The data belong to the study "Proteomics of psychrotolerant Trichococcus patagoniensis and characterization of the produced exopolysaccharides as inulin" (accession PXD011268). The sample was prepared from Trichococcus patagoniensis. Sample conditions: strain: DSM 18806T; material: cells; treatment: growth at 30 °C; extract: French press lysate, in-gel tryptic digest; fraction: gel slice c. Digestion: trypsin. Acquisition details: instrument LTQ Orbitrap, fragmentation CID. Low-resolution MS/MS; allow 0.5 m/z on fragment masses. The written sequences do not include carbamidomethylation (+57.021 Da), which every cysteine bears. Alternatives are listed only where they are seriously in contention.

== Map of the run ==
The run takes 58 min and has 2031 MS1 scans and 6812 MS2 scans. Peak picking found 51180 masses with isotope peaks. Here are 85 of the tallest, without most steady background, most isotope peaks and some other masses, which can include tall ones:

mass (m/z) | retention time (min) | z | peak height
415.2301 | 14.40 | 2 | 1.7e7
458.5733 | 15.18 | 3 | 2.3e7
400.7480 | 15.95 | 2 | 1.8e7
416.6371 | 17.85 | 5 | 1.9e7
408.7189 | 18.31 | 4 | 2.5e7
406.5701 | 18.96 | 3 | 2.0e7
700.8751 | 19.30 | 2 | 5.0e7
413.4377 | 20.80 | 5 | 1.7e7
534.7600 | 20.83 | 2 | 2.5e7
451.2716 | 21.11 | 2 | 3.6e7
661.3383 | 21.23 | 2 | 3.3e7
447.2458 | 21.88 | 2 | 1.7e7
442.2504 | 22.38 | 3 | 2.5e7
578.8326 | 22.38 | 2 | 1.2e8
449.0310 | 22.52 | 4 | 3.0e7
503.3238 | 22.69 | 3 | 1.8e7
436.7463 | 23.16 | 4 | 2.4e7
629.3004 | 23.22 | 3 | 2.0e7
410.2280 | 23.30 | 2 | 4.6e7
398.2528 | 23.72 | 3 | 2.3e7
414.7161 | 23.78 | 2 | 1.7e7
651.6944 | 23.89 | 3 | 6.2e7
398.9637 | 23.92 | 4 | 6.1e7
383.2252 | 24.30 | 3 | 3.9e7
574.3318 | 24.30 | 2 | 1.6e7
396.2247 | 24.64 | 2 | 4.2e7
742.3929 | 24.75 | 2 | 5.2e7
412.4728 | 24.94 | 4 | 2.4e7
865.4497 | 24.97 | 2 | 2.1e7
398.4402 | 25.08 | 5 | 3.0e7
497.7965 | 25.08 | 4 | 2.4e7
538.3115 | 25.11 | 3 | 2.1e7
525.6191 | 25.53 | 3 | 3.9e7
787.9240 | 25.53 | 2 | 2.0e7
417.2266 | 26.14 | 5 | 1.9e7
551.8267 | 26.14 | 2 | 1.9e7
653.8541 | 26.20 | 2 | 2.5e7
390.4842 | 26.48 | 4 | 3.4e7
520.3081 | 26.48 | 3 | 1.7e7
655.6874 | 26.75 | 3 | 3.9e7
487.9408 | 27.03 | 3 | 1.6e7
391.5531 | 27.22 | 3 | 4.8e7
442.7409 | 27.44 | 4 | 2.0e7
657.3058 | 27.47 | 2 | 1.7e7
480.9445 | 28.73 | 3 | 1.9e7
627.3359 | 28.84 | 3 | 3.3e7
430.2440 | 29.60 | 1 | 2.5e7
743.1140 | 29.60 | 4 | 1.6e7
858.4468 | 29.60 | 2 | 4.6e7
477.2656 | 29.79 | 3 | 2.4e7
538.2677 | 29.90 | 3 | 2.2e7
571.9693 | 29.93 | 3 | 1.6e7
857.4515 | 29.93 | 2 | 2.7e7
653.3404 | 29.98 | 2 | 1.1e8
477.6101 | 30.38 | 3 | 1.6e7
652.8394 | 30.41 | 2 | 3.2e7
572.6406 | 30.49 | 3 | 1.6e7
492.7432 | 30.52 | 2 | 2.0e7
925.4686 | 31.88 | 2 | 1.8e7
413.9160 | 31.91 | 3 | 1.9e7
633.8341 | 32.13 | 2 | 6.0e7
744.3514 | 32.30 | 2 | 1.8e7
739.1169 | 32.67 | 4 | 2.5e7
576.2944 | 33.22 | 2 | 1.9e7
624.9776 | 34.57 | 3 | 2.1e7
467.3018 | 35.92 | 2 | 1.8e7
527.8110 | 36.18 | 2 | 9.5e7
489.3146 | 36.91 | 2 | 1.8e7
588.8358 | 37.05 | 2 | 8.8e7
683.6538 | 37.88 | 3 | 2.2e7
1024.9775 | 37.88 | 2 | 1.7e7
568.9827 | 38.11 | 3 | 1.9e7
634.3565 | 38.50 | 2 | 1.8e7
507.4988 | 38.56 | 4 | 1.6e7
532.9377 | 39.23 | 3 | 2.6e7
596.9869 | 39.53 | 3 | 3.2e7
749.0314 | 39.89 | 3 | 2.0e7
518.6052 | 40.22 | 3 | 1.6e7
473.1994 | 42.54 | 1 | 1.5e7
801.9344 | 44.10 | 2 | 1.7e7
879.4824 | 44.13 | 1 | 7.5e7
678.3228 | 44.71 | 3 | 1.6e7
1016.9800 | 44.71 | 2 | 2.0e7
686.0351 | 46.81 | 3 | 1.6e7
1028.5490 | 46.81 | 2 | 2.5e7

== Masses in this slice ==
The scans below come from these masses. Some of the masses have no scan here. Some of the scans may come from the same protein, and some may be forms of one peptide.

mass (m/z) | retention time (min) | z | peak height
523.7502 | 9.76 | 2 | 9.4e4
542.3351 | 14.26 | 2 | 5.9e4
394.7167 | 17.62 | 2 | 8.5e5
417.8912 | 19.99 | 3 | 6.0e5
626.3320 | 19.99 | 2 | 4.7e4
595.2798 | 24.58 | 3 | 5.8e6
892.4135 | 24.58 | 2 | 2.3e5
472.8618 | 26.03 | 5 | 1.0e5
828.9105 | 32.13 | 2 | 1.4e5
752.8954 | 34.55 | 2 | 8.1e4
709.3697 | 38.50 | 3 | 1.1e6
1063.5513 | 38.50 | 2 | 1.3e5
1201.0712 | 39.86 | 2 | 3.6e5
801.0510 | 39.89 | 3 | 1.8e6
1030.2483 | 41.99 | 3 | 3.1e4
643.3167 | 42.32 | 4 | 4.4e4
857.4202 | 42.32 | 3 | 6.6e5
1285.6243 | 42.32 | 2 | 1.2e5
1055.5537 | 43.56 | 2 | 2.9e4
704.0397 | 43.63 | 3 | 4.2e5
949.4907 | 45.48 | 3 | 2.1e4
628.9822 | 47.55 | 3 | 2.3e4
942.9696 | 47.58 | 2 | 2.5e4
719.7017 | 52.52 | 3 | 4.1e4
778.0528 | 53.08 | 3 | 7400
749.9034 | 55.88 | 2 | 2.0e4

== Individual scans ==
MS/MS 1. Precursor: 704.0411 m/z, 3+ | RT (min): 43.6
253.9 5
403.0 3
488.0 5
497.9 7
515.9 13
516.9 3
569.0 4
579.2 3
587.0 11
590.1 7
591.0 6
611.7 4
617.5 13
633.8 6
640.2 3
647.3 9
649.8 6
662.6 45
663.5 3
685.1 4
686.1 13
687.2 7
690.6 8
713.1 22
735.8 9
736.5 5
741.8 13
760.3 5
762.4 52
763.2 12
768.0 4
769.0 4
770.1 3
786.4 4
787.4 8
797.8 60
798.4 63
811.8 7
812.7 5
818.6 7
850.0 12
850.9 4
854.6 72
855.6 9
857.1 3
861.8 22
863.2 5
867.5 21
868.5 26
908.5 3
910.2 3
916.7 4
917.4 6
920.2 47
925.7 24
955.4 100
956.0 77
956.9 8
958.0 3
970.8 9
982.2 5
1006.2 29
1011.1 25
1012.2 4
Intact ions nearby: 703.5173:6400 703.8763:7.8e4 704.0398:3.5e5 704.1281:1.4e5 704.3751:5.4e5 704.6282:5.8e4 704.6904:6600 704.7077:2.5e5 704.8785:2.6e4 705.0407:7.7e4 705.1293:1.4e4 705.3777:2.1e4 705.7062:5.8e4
Explained peaks: y7 910.2; y10^2+ +LNE 633.8; y11^2+ +G 662.6; y12^2+ +T 713.1; y13^2+ +V 762.4; y14^2+ +A 797.8; y15^2+ +L 854.6; y16^2+ +M 920.2; y17^2+ +A 955.4; y18^2+ +T 1006.2; b4 403.0; b5 +L 515.9; b6 +A 587.0; b7 +V 686.1; b8 +T 787.4; b3-H2O 253.9; b5 13C 516.9; b7 13C 687.2
First choice: VTAMLAVTGLNEFAERYPK
Match confidence: 0.99
Protein: Putative spermidine/putrescine transport system ATP-binding protein (C8U37_11316, A0A2T5IIE2)

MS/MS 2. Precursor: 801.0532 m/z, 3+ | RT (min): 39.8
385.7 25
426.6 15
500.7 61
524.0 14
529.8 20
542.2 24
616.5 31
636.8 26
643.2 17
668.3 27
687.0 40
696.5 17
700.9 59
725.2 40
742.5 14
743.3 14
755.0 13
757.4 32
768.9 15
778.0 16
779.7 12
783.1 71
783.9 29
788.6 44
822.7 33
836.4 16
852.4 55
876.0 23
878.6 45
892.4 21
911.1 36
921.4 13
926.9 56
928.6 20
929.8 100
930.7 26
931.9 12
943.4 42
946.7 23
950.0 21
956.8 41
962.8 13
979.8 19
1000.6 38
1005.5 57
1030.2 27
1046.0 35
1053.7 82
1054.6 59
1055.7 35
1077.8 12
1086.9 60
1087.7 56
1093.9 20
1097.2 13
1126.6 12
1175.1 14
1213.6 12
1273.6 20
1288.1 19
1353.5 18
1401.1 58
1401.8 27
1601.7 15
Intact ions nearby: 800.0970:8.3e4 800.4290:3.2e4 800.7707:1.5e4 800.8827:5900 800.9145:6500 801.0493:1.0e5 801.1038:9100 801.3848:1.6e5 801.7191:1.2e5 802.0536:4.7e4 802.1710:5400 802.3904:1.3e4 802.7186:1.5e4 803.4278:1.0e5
Explained peaks: y5 616.5; y7 +TA 788.6; y9 +PD 1000.6; y16^2+ 852.4; y18^2+ +ST 946.7; y20^2+ +QA 1046.0
First choice: FYQASTSELFGGLPDTAPQSER
Match confidence: 0.90
Protein: GDP-mannose 4,6-dehydratase (gmd, A0A2T5IQ36)

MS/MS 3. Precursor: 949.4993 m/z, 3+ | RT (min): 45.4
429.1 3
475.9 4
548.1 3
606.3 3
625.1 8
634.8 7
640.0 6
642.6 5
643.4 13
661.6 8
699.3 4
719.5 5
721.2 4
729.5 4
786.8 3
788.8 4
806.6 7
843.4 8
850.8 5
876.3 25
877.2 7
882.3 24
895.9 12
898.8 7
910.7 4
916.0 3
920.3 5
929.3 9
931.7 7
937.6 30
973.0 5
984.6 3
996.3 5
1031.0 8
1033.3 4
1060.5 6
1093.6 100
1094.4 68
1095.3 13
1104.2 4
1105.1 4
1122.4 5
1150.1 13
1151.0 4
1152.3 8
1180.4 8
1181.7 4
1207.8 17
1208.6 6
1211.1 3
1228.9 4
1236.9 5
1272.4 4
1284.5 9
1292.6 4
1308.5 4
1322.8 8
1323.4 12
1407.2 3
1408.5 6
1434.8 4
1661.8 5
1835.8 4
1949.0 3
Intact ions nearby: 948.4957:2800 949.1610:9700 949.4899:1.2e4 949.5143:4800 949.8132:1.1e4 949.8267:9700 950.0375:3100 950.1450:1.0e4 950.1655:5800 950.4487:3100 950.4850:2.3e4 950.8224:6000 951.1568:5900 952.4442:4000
Explained peaks: y8 876.3; y19^2+ 996.3; y24^2+ 1272.4; y25^2+ +T 1322.8; y25^3+ 882.3; y26^3+ +T 916.0; b21^2+ 1093.6; y9-H2O 929.3
First choice: TTTLRVIAGLIEPNDGTFAVDGT(fo)DLTK
Match confidence: 0.20
Lower-ranked matches: TTTLRVIAGLIEPNDGTFAVDGTDLT(fo)K - 0.15
Protein: Putative spermidine/putrescine transport system ATP-binding protein (C8U37_11316, A0A2T5IIE2), if the peptide is right

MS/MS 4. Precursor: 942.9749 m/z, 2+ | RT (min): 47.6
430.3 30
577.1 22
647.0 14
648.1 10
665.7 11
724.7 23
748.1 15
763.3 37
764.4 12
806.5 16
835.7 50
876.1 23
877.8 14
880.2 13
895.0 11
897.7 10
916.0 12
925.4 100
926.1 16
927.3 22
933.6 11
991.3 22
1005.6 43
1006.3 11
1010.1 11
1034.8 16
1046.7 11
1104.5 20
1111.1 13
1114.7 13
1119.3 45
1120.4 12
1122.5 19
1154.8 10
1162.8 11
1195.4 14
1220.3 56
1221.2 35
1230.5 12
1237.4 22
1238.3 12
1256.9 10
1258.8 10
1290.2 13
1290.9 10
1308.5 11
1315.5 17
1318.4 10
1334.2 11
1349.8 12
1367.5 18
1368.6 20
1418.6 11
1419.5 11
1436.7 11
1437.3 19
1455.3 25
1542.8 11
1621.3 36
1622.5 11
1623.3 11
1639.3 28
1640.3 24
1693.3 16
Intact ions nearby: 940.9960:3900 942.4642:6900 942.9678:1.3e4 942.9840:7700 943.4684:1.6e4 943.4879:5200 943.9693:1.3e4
Explained peaks: y5 577.1; y7 +DA 763.3; y8 +L 876.1; y9 +E 1005.6; y10 +N 1119.3; y11 +T 1220.3; y12 +F 1367.5; y15^2+ +ESS 835.7; b8 880.2; b10 +EL 1122.5; b11 +D 1237.4; b12 +A 1308.5; b6-H2O 647.0; b7-H2O 748.1; b9-H2O 991.3; b10-H2O 1104.5; y7 13C 764.4; y10 13C 1120.4; y11 13C 1221.2; b11 13C 1238.3
First choice: LTESSFTNELDAFAIAR
Match confidence: 0.99
Protein: tRNA1(Val) A37 N6-methylase TrmN6 (C8U37_11610, A0A2T5IFV5)

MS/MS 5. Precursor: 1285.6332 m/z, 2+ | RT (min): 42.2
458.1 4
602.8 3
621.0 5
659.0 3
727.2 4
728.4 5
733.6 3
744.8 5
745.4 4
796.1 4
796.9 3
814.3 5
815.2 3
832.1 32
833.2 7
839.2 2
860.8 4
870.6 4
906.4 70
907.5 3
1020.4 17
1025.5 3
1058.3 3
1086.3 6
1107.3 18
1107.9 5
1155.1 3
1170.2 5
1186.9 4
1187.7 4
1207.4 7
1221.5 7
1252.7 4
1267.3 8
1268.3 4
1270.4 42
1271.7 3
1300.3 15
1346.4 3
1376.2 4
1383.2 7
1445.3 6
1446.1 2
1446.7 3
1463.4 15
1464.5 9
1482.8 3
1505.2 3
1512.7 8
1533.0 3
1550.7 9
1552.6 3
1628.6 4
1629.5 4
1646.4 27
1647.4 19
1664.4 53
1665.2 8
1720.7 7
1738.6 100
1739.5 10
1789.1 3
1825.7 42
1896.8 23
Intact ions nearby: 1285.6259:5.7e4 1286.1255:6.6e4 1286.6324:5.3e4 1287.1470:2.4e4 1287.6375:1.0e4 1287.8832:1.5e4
Explained peaks: y5 621.0; y8 +PST 906.4; y9 +N 1020.4; y10 +S 1107.3; y11 +Y 1270.4; y13 +EI 1512.7; y15 +PE 1738.6; y16 +S 1825.7; y17 +A 1896.8; y19^2+ +QF 1086.3; y21^2+ +IE 1207.4; b7 745.4; b8 +S 832.1; b10 +PE 1058.3; b12 +EI 1300.3; b13 +Y 1463.4; b14 +S 1550.7; b15 +N 1664.4; y15-H2O 1720.7; b7-H2O 727.2; b7-NH3 728.4; b8-H2O 814.3; b15-H2O 1646.4; b8 13C 833.2; y8 13C 907.5; b13 13C 1464.5; b15-H2O 13C 1647.4; b15 13C 1665.2; y15 13C 1739.5
First choice: GVIEQFASPEEIYSNPSTEFVAR
Match confidence: 0.99
Protein: Putative spermidine/putrescine transport system ATP-binding protein (C8U37_11316, A0A2T5IIE2)

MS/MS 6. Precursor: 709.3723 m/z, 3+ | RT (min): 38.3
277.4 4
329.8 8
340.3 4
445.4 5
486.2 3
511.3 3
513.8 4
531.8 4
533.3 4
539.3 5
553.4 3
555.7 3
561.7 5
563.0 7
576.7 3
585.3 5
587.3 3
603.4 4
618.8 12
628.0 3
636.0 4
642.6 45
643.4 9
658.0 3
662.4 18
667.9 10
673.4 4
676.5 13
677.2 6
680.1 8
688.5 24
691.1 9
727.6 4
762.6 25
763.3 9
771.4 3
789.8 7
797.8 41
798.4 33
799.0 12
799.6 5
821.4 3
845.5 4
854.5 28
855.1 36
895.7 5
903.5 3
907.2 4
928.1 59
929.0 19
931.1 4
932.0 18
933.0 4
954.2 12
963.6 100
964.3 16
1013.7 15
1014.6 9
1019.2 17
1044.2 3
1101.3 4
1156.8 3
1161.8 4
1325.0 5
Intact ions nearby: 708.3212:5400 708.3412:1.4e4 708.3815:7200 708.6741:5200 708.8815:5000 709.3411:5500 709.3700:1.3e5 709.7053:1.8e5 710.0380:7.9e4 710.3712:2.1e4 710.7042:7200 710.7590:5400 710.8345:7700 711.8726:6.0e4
Relative to scan 1, this peptide measures about 15.99 Da heavier. Shared peaks include scan 1's y11^2+, y13^2+, y14^2+ and y15^2+. Moved by the same mass, divided by the ion's charge: that scan's b6 to 603.4, y16^2+ to 928.1, y17^2+ to 963.6.
Explained peaks: y11^2+ 662.4; y13^2+ +VT 762.6; y14^2+ +A 797.8; y15^2+ +L 854.5; y16^2+ +M(ox) 928.1; y17^2+ +A 963.6; y17^3+ 642.6; y18^3+ +T 676.5; b6 603.4; b6-H2O 585.3; b13-H2O^2+ 673.4
First choice: VTAM(ox)LAVTGLNEFAERYPK
Match confidence: 0.99
Protein: Putative spermidine/putrescine transport system ATP-binding protein (C8U37_11316, A0A2T5IIE2)

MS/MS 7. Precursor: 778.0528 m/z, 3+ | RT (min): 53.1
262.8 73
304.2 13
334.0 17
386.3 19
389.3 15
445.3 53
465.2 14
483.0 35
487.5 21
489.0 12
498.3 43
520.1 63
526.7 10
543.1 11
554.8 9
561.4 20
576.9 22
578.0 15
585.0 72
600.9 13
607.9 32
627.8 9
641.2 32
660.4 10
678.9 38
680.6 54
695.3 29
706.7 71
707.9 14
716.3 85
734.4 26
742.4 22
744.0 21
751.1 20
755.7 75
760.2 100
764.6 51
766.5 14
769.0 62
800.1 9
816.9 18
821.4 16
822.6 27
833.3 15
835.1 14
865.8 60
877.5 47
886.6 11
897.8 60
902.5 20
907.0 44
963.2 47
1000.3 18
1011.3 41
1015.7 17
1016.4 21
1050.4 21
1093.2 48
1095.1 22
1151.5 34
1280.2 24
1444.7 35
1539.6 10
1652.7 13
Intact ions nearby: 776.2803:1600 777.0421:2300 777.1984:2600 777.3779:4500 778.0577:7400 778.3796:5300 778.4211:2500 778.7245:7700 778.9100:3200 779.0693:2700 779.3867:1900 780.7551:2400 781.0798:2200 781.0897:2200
Explained peaks: y4 520.1; y11^2+ 627.8; y15^2+ 821.4; y17^2+ +HF 963.2; y19^2+ +FL 1093.2; b11^2+ 641.2; b16^2+ 907.0; y3-H2O 389.3; y10-H2O^2+ 561.4; b15^2+ or y7-H2O 833.3
First choice: FFLHFGDLTDSSNLAM(ox)LIM(ox)K
Match confidence: 0.99
Protein: GDP-mannose 4,6-dehydratase (gmd, A0A2T5IQ36)

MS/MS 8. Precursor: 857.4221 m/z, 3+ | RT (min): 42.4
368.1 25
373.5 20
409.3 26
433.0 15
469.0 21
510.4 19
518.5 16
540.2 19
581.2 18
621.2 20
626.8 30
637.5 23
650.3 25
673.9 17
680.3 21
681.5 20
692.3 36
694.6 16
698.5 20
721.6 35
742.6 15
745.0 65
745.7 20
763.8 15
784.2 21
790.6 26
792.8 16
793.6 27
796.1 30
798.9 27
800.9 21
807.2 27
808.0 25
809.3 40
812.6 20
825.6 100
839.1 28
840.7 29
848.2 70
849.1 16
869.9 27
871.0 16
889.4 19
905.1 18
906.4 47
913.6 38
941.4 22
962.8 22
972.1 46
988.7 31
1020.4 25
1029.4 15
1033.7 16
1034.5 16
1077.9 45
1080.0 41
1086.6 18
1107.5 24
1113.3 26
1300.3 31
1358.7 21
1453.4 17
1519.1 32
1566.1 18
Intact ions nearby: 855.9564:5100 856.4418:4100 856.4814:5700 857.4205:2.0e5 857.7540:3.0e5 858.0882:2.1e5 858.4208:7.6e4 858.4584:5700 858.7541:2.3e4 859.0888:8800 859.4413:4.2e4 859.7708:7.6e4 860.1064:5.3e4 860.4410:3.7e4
Same neutral mass as scan 5, at another charge and at about the same time. Shared peaks include scan 5's b7, b12, y5, y8, y9, y10 and y19^2+.
Explained peaks: y5 621.2; y7 +ST 809.3; y8 +P 906.4; y9 +N 1020.4; y10 +S 1107.5; y12^2+ +IY 692.3; y15^2+ +PEE 869.9; y16^2+ +S 913.6; y19^2+ +QFA 1086.6; b7 745.0; b12 1300.3; b20^2+ 1113.3; y11-H2O^2+ 626.8
First choice: GVIEQFASPEEIYSNPSTEFVAR
Match confidence: 0.99
Protein: Putative spermidine/putrescine transport system ATP-binding protein (C8U37_11316, A0A2T5IIE2)

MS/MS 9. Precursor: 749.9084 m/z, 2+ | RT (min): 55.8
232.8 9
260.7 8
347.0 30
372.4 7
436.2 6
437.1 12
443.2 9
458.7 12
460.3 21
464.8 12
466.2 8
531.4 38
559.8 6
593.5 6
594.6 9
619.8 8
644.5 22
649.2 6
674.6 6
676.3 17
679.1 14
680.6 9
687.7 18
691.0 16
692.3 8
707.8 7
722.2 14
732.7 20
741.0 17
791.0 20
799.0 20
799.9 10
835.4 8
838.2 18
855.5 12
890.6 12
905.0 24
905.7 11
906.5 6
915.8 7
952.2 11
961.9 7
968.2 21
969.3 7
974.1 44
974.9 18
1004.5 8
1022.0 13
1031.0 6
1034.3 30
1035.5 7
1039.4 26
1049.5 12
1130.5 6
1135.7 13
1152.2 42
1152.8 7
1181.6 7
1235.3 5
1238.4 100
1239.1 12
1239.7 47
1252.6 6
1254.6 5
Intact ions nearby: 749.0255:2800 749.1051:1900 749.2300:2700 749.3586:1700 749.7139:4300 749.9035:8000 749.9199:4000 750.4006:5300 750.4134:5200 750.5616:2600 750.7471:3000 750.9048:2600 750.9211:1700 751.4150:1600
Explained peaks: y3 +TAR 347.0; y4 +L 460.3; y5 +A 531.4; y7 +FI 791.0; y9 +EN 1034.3; y10 +F 1181.6; y11 +G 1238.4; y11^2+ 619.8; y12^2+ +I 676.3; b4 464.8; b8 968.2; b9 +A 1039.4; b10 +L 1152.2; b6-NH3 691.0; b7-NH3 838.2; b11-H2O 1235.3; a2 232.8; a4 437.1; prec-H2O^2+ 741.0; b8 13C 969.3
First choice: FIGFENFIALTAR
Match confidence: 0.99
Protein: Putative spermidine/putrescine transport system ATP-binding protein (C8U37_11316, A0A2T5IIE2)

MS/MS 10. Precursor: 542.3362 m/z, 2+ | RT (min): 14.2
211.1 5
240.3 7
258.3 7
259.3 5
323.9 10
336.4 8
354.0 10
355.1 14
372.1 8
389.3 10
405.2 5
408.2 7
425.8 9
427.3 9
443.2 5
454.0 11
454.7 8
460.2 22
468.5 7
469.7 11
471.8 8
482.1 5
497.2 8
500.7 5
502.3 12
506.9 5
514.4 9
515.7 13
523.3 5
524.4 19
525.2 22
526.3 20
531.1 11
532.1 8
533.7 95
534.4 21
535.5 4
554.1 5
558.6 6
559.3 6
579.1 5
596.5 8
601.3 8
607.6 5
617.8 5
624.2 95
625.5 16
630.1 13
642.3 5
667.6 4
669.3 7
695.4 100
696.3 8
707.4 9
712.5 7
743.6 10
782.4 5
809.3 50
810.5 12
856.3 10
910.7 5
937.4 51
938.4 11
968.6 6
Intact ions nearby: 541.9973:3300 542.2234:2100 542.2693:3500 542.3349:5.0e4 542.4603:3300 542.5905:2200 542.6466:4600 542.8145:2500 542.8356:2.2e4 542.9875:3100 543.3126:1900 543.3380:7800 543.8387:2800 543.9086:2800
Explained peaks: y3 +NQK 389.3; y4 +A 460.2; y5 +V 559.3; y6 +A 630.1; y8 +II 856.3; b4 454.0; b5 +A 525.2; b6 +V 624.2; b7 +A 695.4; b8 +N 809.3; b9 +Q 937.4; b2-NH3 211.1; b3-NH3 323.9; a5 497.2; y3-NH3 or y7^2+ 372.1; b7 13C 696.3; b9 13C 938.4
First choice: ARIIAVANQK
Match confidence: 0.99
Protein: Sporulation initiation inhibitor protein Soj (C8U37_11312, A0A2T5IIF2)

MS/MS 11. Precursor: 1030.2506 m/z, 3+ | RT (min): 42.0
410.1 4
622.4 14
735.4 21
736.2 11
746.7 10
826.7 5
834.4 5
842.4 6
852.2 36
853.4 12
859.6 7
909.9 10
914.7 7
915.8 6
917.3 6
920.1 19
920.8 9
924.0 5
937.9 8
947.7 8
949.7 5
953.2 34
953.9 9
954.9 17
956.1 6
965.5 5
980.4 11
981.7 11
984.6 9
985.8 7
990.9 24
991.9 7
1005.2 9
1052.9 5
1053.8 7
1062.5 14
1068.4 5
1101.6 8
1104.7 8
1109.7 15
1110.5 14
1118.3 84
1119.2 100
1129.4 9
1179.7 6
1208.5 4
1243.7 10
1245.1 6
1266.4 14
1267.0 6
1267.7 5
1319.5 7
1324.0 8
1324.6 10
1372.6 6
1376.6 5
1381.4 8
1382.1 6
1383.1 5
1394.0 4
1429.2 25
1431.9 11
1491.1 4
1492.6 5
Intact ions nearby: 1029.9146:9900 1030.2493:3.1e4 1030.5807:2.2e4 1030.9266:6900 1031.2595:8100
Explained peaks: y17^2+ 920.8; y18^2+ +Q 984.6; y25^2+ 1324.6; y27^3+ +VN 954.9; b13 1319.5; b14 +G 1376.6; b15^2+ +D 746.7; b18^2+ +KVQ 924.0; b19^2+ +L 980.4; b20^2+ +Y 1062.5; b21^2+ +L 1118.3; b27^2+ 1429.2; b27^3+ 953.2; b28^3+ +L 990.9; y9-H2O 947.7; y22-H2O^2+ 1179.7; b21-H2O^2+ 1109.7
First choice: LLVNGTNEAAHQAGDKVQLYLPPSKIVLV as its M+1 isotope
Match confidence: 0.80
Lower-ranked matches: LLVN(deam)GTNEAAHQAGDKVQLYLPPSKIVLV - 0.15
Protein: Putative spermidine/putrescine transport system ATP-binding protein (C8U37_11316, A0A2T5IIE2)

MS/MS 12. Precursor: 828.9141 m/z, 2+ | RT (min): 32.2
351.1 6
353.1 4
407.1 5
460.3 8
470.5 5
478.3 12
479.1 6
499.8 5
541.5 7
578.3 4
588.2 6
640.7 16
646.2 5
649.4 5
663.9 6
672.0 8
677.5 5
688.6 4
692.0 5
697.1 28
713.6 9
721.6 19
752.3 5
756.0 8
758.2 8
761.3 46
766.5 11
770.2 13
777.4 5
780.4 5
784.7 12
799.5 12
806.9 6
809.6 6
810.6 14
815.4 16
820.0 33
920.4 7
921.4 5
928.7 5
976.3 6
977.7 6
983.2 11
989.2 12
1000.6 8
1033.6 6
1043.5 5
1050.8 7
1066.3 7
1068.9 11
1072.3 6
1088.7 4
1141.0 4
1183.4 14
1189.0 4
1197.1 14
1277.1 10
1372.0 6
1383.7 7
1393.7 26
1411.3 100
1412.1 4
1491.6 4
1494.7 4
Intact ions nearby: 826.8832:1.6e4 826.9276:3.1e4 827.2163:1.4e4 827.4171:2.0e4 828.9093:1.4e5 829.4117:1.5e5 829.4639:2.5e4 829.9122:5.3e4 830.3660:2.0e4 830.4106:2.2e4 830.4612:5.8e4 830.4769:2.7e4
Explained peaks: y5 588.2; y10 1183.4; y13^2+ +AGM 721.6; b11 1197.1; b13 +TI 1411.3; b14^2+ +Q 770.2; b14-H2O^2+ 761.3; prec-H2O^2+ 820.0
First choice: TIAGMSSEEYKTIQV
Match confidence: 0.99
Protein: GDP-mannose 4,6-dehydratase (gmd, A0A2T5IQ36)

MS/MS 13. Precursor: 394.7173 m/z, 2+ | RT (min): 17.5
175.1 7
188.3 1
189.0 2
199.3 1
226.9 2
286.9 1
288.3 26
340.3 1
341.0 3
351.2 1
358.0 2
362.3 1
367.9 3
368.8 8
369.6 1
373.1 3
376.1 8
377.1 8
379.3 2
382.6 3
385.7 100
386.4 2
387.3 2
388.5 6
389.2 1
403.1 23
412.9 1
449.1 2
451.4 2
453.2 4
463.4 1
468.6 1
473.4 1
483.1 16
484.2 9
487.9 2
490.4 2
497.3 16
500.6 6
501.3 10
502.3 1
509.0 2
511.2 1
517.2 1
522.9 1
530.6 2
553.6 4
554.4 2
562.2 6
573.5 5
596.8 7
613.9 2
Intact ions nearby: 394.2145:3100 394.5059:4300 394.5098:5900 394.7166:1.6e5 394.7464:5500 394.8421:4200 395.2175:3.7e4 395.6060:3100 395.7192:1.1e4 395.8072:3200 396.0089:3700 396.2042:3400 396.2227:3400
Explained peaks: y1 +R 175.1; y2 +I 288.3; y3 +D 403.1; y5 +GL 573.5; b5 501.3; b5-H2O 483.1; prec-H2O^2+ 385.7; b5 13C 502.3
First choice: QSGLDIR
Match confidence: 0.90
Protein: GDP-mannose 4,6-dehydratase (gmd, A0A2T5IQ36)

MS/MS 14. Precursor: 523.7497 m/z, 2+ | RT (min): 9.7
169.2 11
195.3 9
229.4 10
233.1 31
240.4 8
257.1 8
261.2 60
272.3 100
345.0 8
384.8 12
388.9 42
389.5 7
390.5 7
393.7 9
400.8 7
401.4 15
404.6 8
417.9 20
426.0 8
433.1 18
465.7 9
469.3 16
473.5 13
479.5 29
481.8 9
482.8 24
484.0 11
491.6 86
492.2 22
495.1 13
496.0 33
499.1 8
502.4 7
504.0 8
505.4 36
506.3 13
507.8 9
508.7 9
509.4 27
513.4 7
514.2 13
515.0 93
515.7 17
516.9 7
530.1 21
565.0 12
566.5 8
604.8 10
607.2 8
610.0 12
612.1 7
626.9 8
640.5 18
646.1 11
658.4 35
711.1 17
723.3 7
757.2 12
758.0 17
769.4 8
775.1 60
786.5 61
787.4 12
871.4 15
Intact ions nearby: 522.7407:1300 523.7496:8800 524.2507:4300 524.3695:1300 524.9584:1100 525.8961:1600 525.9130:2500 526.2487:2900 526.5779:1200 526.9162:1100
Explained peaks: y2 +PR 272.3; y3 +E 401.4; y5 +QE 658.4; y6 +Q 786.5; y6^2+ 393.7; b2 +M(ox)L 261.2; y4-NH3 513.4; y6-NH3 769.4; a2 233.1; prec-H2O^2+ 515.0; y6 13C 787.4
First choice: M(ox)LQQEEPR
Match confidence: 0.99
Protein: GDP-mannose 4,6-dehydratase (gmd, A0A2T5IQ36)

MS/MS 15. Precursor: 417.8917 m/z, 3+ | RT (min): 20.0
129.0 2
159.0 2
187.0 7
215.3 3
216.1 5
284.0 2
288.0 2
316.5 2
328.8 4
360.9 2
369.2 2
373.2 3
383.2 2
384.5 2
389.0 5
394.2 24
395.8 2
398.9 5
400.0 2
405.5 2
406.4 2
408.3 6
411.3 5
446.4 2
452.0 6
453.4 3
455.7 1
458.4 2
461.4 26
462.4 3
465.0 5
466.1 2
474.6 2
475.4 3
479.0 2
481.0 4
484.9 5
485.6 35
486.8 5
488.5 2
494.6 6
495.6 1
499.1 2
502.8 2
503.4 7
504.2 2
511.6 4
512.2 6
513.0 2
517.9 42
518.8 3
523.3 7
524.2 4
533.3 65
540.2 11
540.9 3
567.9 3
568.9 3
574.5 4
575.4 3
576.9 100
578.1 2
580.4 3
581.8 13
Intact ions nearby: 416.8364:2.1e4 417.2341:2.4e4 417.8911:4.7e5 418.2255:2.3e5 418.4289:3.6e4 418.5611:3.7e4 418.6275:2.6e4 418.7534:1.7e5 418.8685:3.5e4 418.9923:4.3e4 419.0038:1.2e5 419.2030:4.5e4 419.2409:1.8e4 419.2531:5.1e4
Explained peaks: y7^2+ 394.2; y9^2+ +YD 533.3; y10^2+ +S 576.9
First choice: VSYDGKNDILK
Match confidence: 0.99
Protein: Putative spermidine/putrescine transport system ATP-binding protein (C8U37_11316, A0A2T5IIE2)

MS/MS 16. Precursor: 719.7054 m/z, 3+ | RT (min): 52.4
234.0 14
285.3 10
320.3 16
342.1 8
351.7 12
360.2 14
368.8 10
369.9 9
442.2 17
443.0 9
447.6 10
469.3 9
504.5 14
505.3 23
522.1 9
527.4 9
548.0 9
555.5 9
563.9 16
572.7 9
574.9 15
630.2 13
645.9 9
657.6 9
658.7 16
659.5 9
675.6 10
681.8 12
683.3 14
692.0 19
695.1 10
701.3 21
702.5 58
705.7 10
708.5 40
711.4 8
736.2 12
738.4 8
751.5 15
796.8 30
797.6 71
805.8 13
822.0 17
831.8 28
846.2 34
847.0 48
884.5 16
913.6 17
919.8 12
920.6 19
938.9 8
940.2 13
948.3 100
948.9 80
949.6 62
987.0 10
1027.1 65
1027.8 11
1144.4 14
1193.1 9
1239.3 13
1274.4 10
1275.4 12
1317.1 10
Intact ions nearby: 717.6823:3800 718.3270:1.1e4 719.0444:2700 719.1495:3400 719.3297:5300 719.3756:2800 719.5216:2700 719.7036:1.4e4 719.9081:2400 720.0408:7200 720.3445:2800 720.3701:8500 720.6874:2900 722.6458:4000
Explained peaks: y5^2+ 320.3; y6^2+ +P 368.8; y7^2+ +F 442.2; y13^2+ 796.8; y14^2+ +V 846.2; y16^2+ +GM(ox) 948.3; b11 1274.4; b12^2+ +F 711.4; b12-H2O^2+ 702.5
First choice: NFGM(ox)VFQSYALFPHLTIR
Match confidence: 0.99
Protein: Putative spermidine/putrescine transport system ATP-binding protein (C8U37_11316, A0A2T5IIE2)

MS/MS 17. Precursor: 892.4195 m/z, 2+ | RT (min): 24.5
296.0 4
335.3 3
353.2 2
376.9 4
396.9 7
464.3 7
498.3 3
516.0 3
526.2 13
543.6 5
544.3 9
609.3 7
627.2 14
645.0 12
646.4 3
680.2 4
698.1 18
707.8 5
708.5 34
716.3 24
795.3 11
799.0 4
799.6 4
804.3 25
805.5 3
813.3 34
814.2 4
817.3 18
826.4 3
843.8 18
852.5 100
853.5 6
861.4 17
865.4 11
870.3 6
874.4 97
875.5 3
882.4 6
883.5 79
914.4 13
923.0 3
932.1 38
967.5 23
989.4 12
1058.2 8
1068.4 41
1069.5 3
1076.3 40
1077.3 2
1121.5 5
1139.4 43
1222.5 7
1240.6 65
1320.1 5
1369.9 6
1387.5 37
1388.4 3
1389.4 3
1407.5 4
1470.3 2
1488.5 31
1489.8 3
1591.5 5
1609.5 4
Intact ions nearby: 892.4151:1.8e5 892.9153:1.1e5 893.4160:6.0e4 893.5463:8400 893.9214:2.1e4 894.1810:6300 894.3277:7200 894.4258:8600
Explained peaks: y4 464.3; y6 +PF 708.5; y7 +S 795.3; y8 +G 852.5; y9 +D 967.5; y10 +T 1068.4; y11 +A 1139.4; y12 +T 1240.6; y13 +F 1387.5; y14 +T 1488.5; y15^2+ +H 813.3; b3 +GTH 296.0; b4 +T 396.9; b5 +F 544.3; b6 +T 645.0; b7 +A 716.3; b8 +T 817.3; b9 +D 932.1; b10 +G 989.4; b11 +S 1076.3; b14 +PFS 1407.5; b16 +TT 1609.5; y11-H2O 1121.5; y12-H2O 1222.5; y15-H2O^2+ 804.3; b5-H2O 526.2; b6-H2O 627.2; b7-H2O 698.1; b9-H2O 914.4; b11-H2O 1058.2; b16-H2O 1591.5; prec-H2O^2+ 883.5; y8 13C 853.5; y10 13C 1069.5; b11 13C 1077.3; y13 13C 1388.4
First choice: GTHTFTATDGSPFSTTR
Match confidence: 0.99
Protein: Putative spermidine/putrescine transport system ATP-binding protein (C8U37_11316, A0A2T5IIE2)

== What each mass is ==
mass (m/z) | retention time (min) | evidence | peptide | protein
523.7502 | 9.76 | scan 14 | M(ox)LQQEEPR | gmd
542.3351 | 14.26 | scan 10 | ARIIAVANQK | Sporulation initiation inhibitor protein Soj (A0A2T5IIF2)
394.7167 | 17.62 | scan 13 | QSGLDIR | gmd
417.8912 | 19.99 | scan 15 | VSYDGKNDILK | Putative spermidine/putrescine transport system ATP-binding protein (A0A2T5IIE2)
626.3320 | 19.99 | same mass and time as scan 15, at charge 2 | VSYDGKNDILK | Putative spermidine/putrescine transport system ATP-binding protein (A0A2T5IIE2)
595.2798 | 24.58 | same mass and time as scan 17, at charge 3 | GTHTFTATDGSPFSTTR | Putative spermidine/putrescine transport system ATP-binding protein (A0A2T5IIE2)
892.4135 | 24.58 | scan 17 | GTHTFTATDGSPFSTTR | Putative spermidine/putrescine transport system ATP-binding protein (A0A2T5IIE2)
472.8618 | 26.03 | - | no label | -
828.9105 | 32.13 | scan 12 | TIAGMSSEEYKTIQV | gmd
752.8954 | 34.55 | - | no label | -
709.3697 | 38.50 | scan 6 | VTAM(ox)LAVTGLNEFAERYPK | Putative spermidine/putrescine transport system ATP-binding protein (A0A2T5IIE2)
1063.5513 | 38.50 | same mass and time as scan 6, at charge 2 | VTAM(ox)LAVTGLNEFAERYPK | Putative spermidine/putrescine transport system ATP-binding protein (A0A2T5IIE2)
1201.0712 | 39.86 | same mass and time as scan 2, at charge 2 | FYQASTSELFGGLPDTAPQSER | gmd
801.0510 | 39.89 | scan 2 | FYQASTSELFGGLPDTAPQSER | gmd
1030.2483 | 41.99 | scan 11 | LLVNGTNEAAHQAGDKVQLYLPPSKIVLV as its M+1 isotope (uncertain) | Putative spermidine/putrescine transport system ATP-binding protein (A0A2T5IIE2)
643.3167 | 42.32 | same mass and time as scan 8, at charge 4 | GVIEQFASPEEIYSNPSTEFVAR | Putative spermidine/putrescine transport system ATP-binding protein (A0A2T5IIE2)
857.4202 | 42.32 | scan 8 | GVIEQFASPEEIYSNPSTEFVAR | Putative spermidine/putrescine transport system ATP-binding protein (A0A2T5IIE2)
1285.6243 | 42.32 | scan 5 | GVIEQFASPEEIYSNPSTEFVAR | Putative spermidine/putrescine transport system ATP-binding protein (A0A2T5IIE2)
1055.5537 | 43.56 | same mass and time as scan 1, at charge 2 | VTAMLAVTGLNEFAERYPK | Putative spermidine/putrescine transport system ATP-binding protein (A0A2T5IIE2)
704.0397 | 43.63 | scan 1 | VTAMLAVTGLNEFAERYPK | Putative spermidine/putrescine transport system ATP-binding protein (A0A2T5IIE2)
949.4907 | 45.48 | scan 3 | TTTLRVIAGLIEPNDGTFAVDGT(fo)DLTK (only a guess) | Putative spermidine/putrescine transport system ATP-binding protein (A0A2T5IIE2), if the peptide is right
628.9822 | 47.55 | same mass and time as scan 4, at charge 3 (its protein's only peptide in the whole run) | LTESSFTNELDAFAIAR | tRNA1(Val) A37 N6-methylase TrmN6 (A0A2T5IFV5) (rests on one peptide)
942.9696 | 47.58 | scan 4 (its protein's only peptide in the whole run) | LTESSFTNELDAFAIAR | tRNA1(Val) A37 N6-methylase TrmN6 (A0A2T5IFV5) (rests on one peptide)
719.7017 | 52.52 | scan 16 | NFGM(ox)VFQSYALFPHLTIR | Putative spermidine/putrescine transport system ATP-binding protein (A0A2T5IIE2)
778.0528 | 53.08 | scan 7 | FFLHFGDLTDSSNLAM(ox)LIM(ox)K | gmd
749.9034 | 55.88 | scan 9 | FIGFENFIALTAR | Putative spermidine/putrescine transport system ATP-binding protein (A0A2T5IIE2)

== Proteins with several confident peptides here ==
- Scans 1, 5, 6, 8, 9, 11, 15, 16 and 17: 7 peptides of Putative spermidine/putrescine transport system ATP-binding protein (C8U37_11316, A0A2T5IIE2). These scans cover residues 11-21, 77-94, 115-133, 211-263 and 317-345 of its 345 residues. Scan 3 may belong here too.
- Scans 2, 7, 12, 13 and 14: 5 peptides of GDP-mannose 4,6-dehydratase (gmd, A0A2T5IQ36). These scans cover residues 57-76, 118-146, 238-245 and 341-355 of its 355 residues.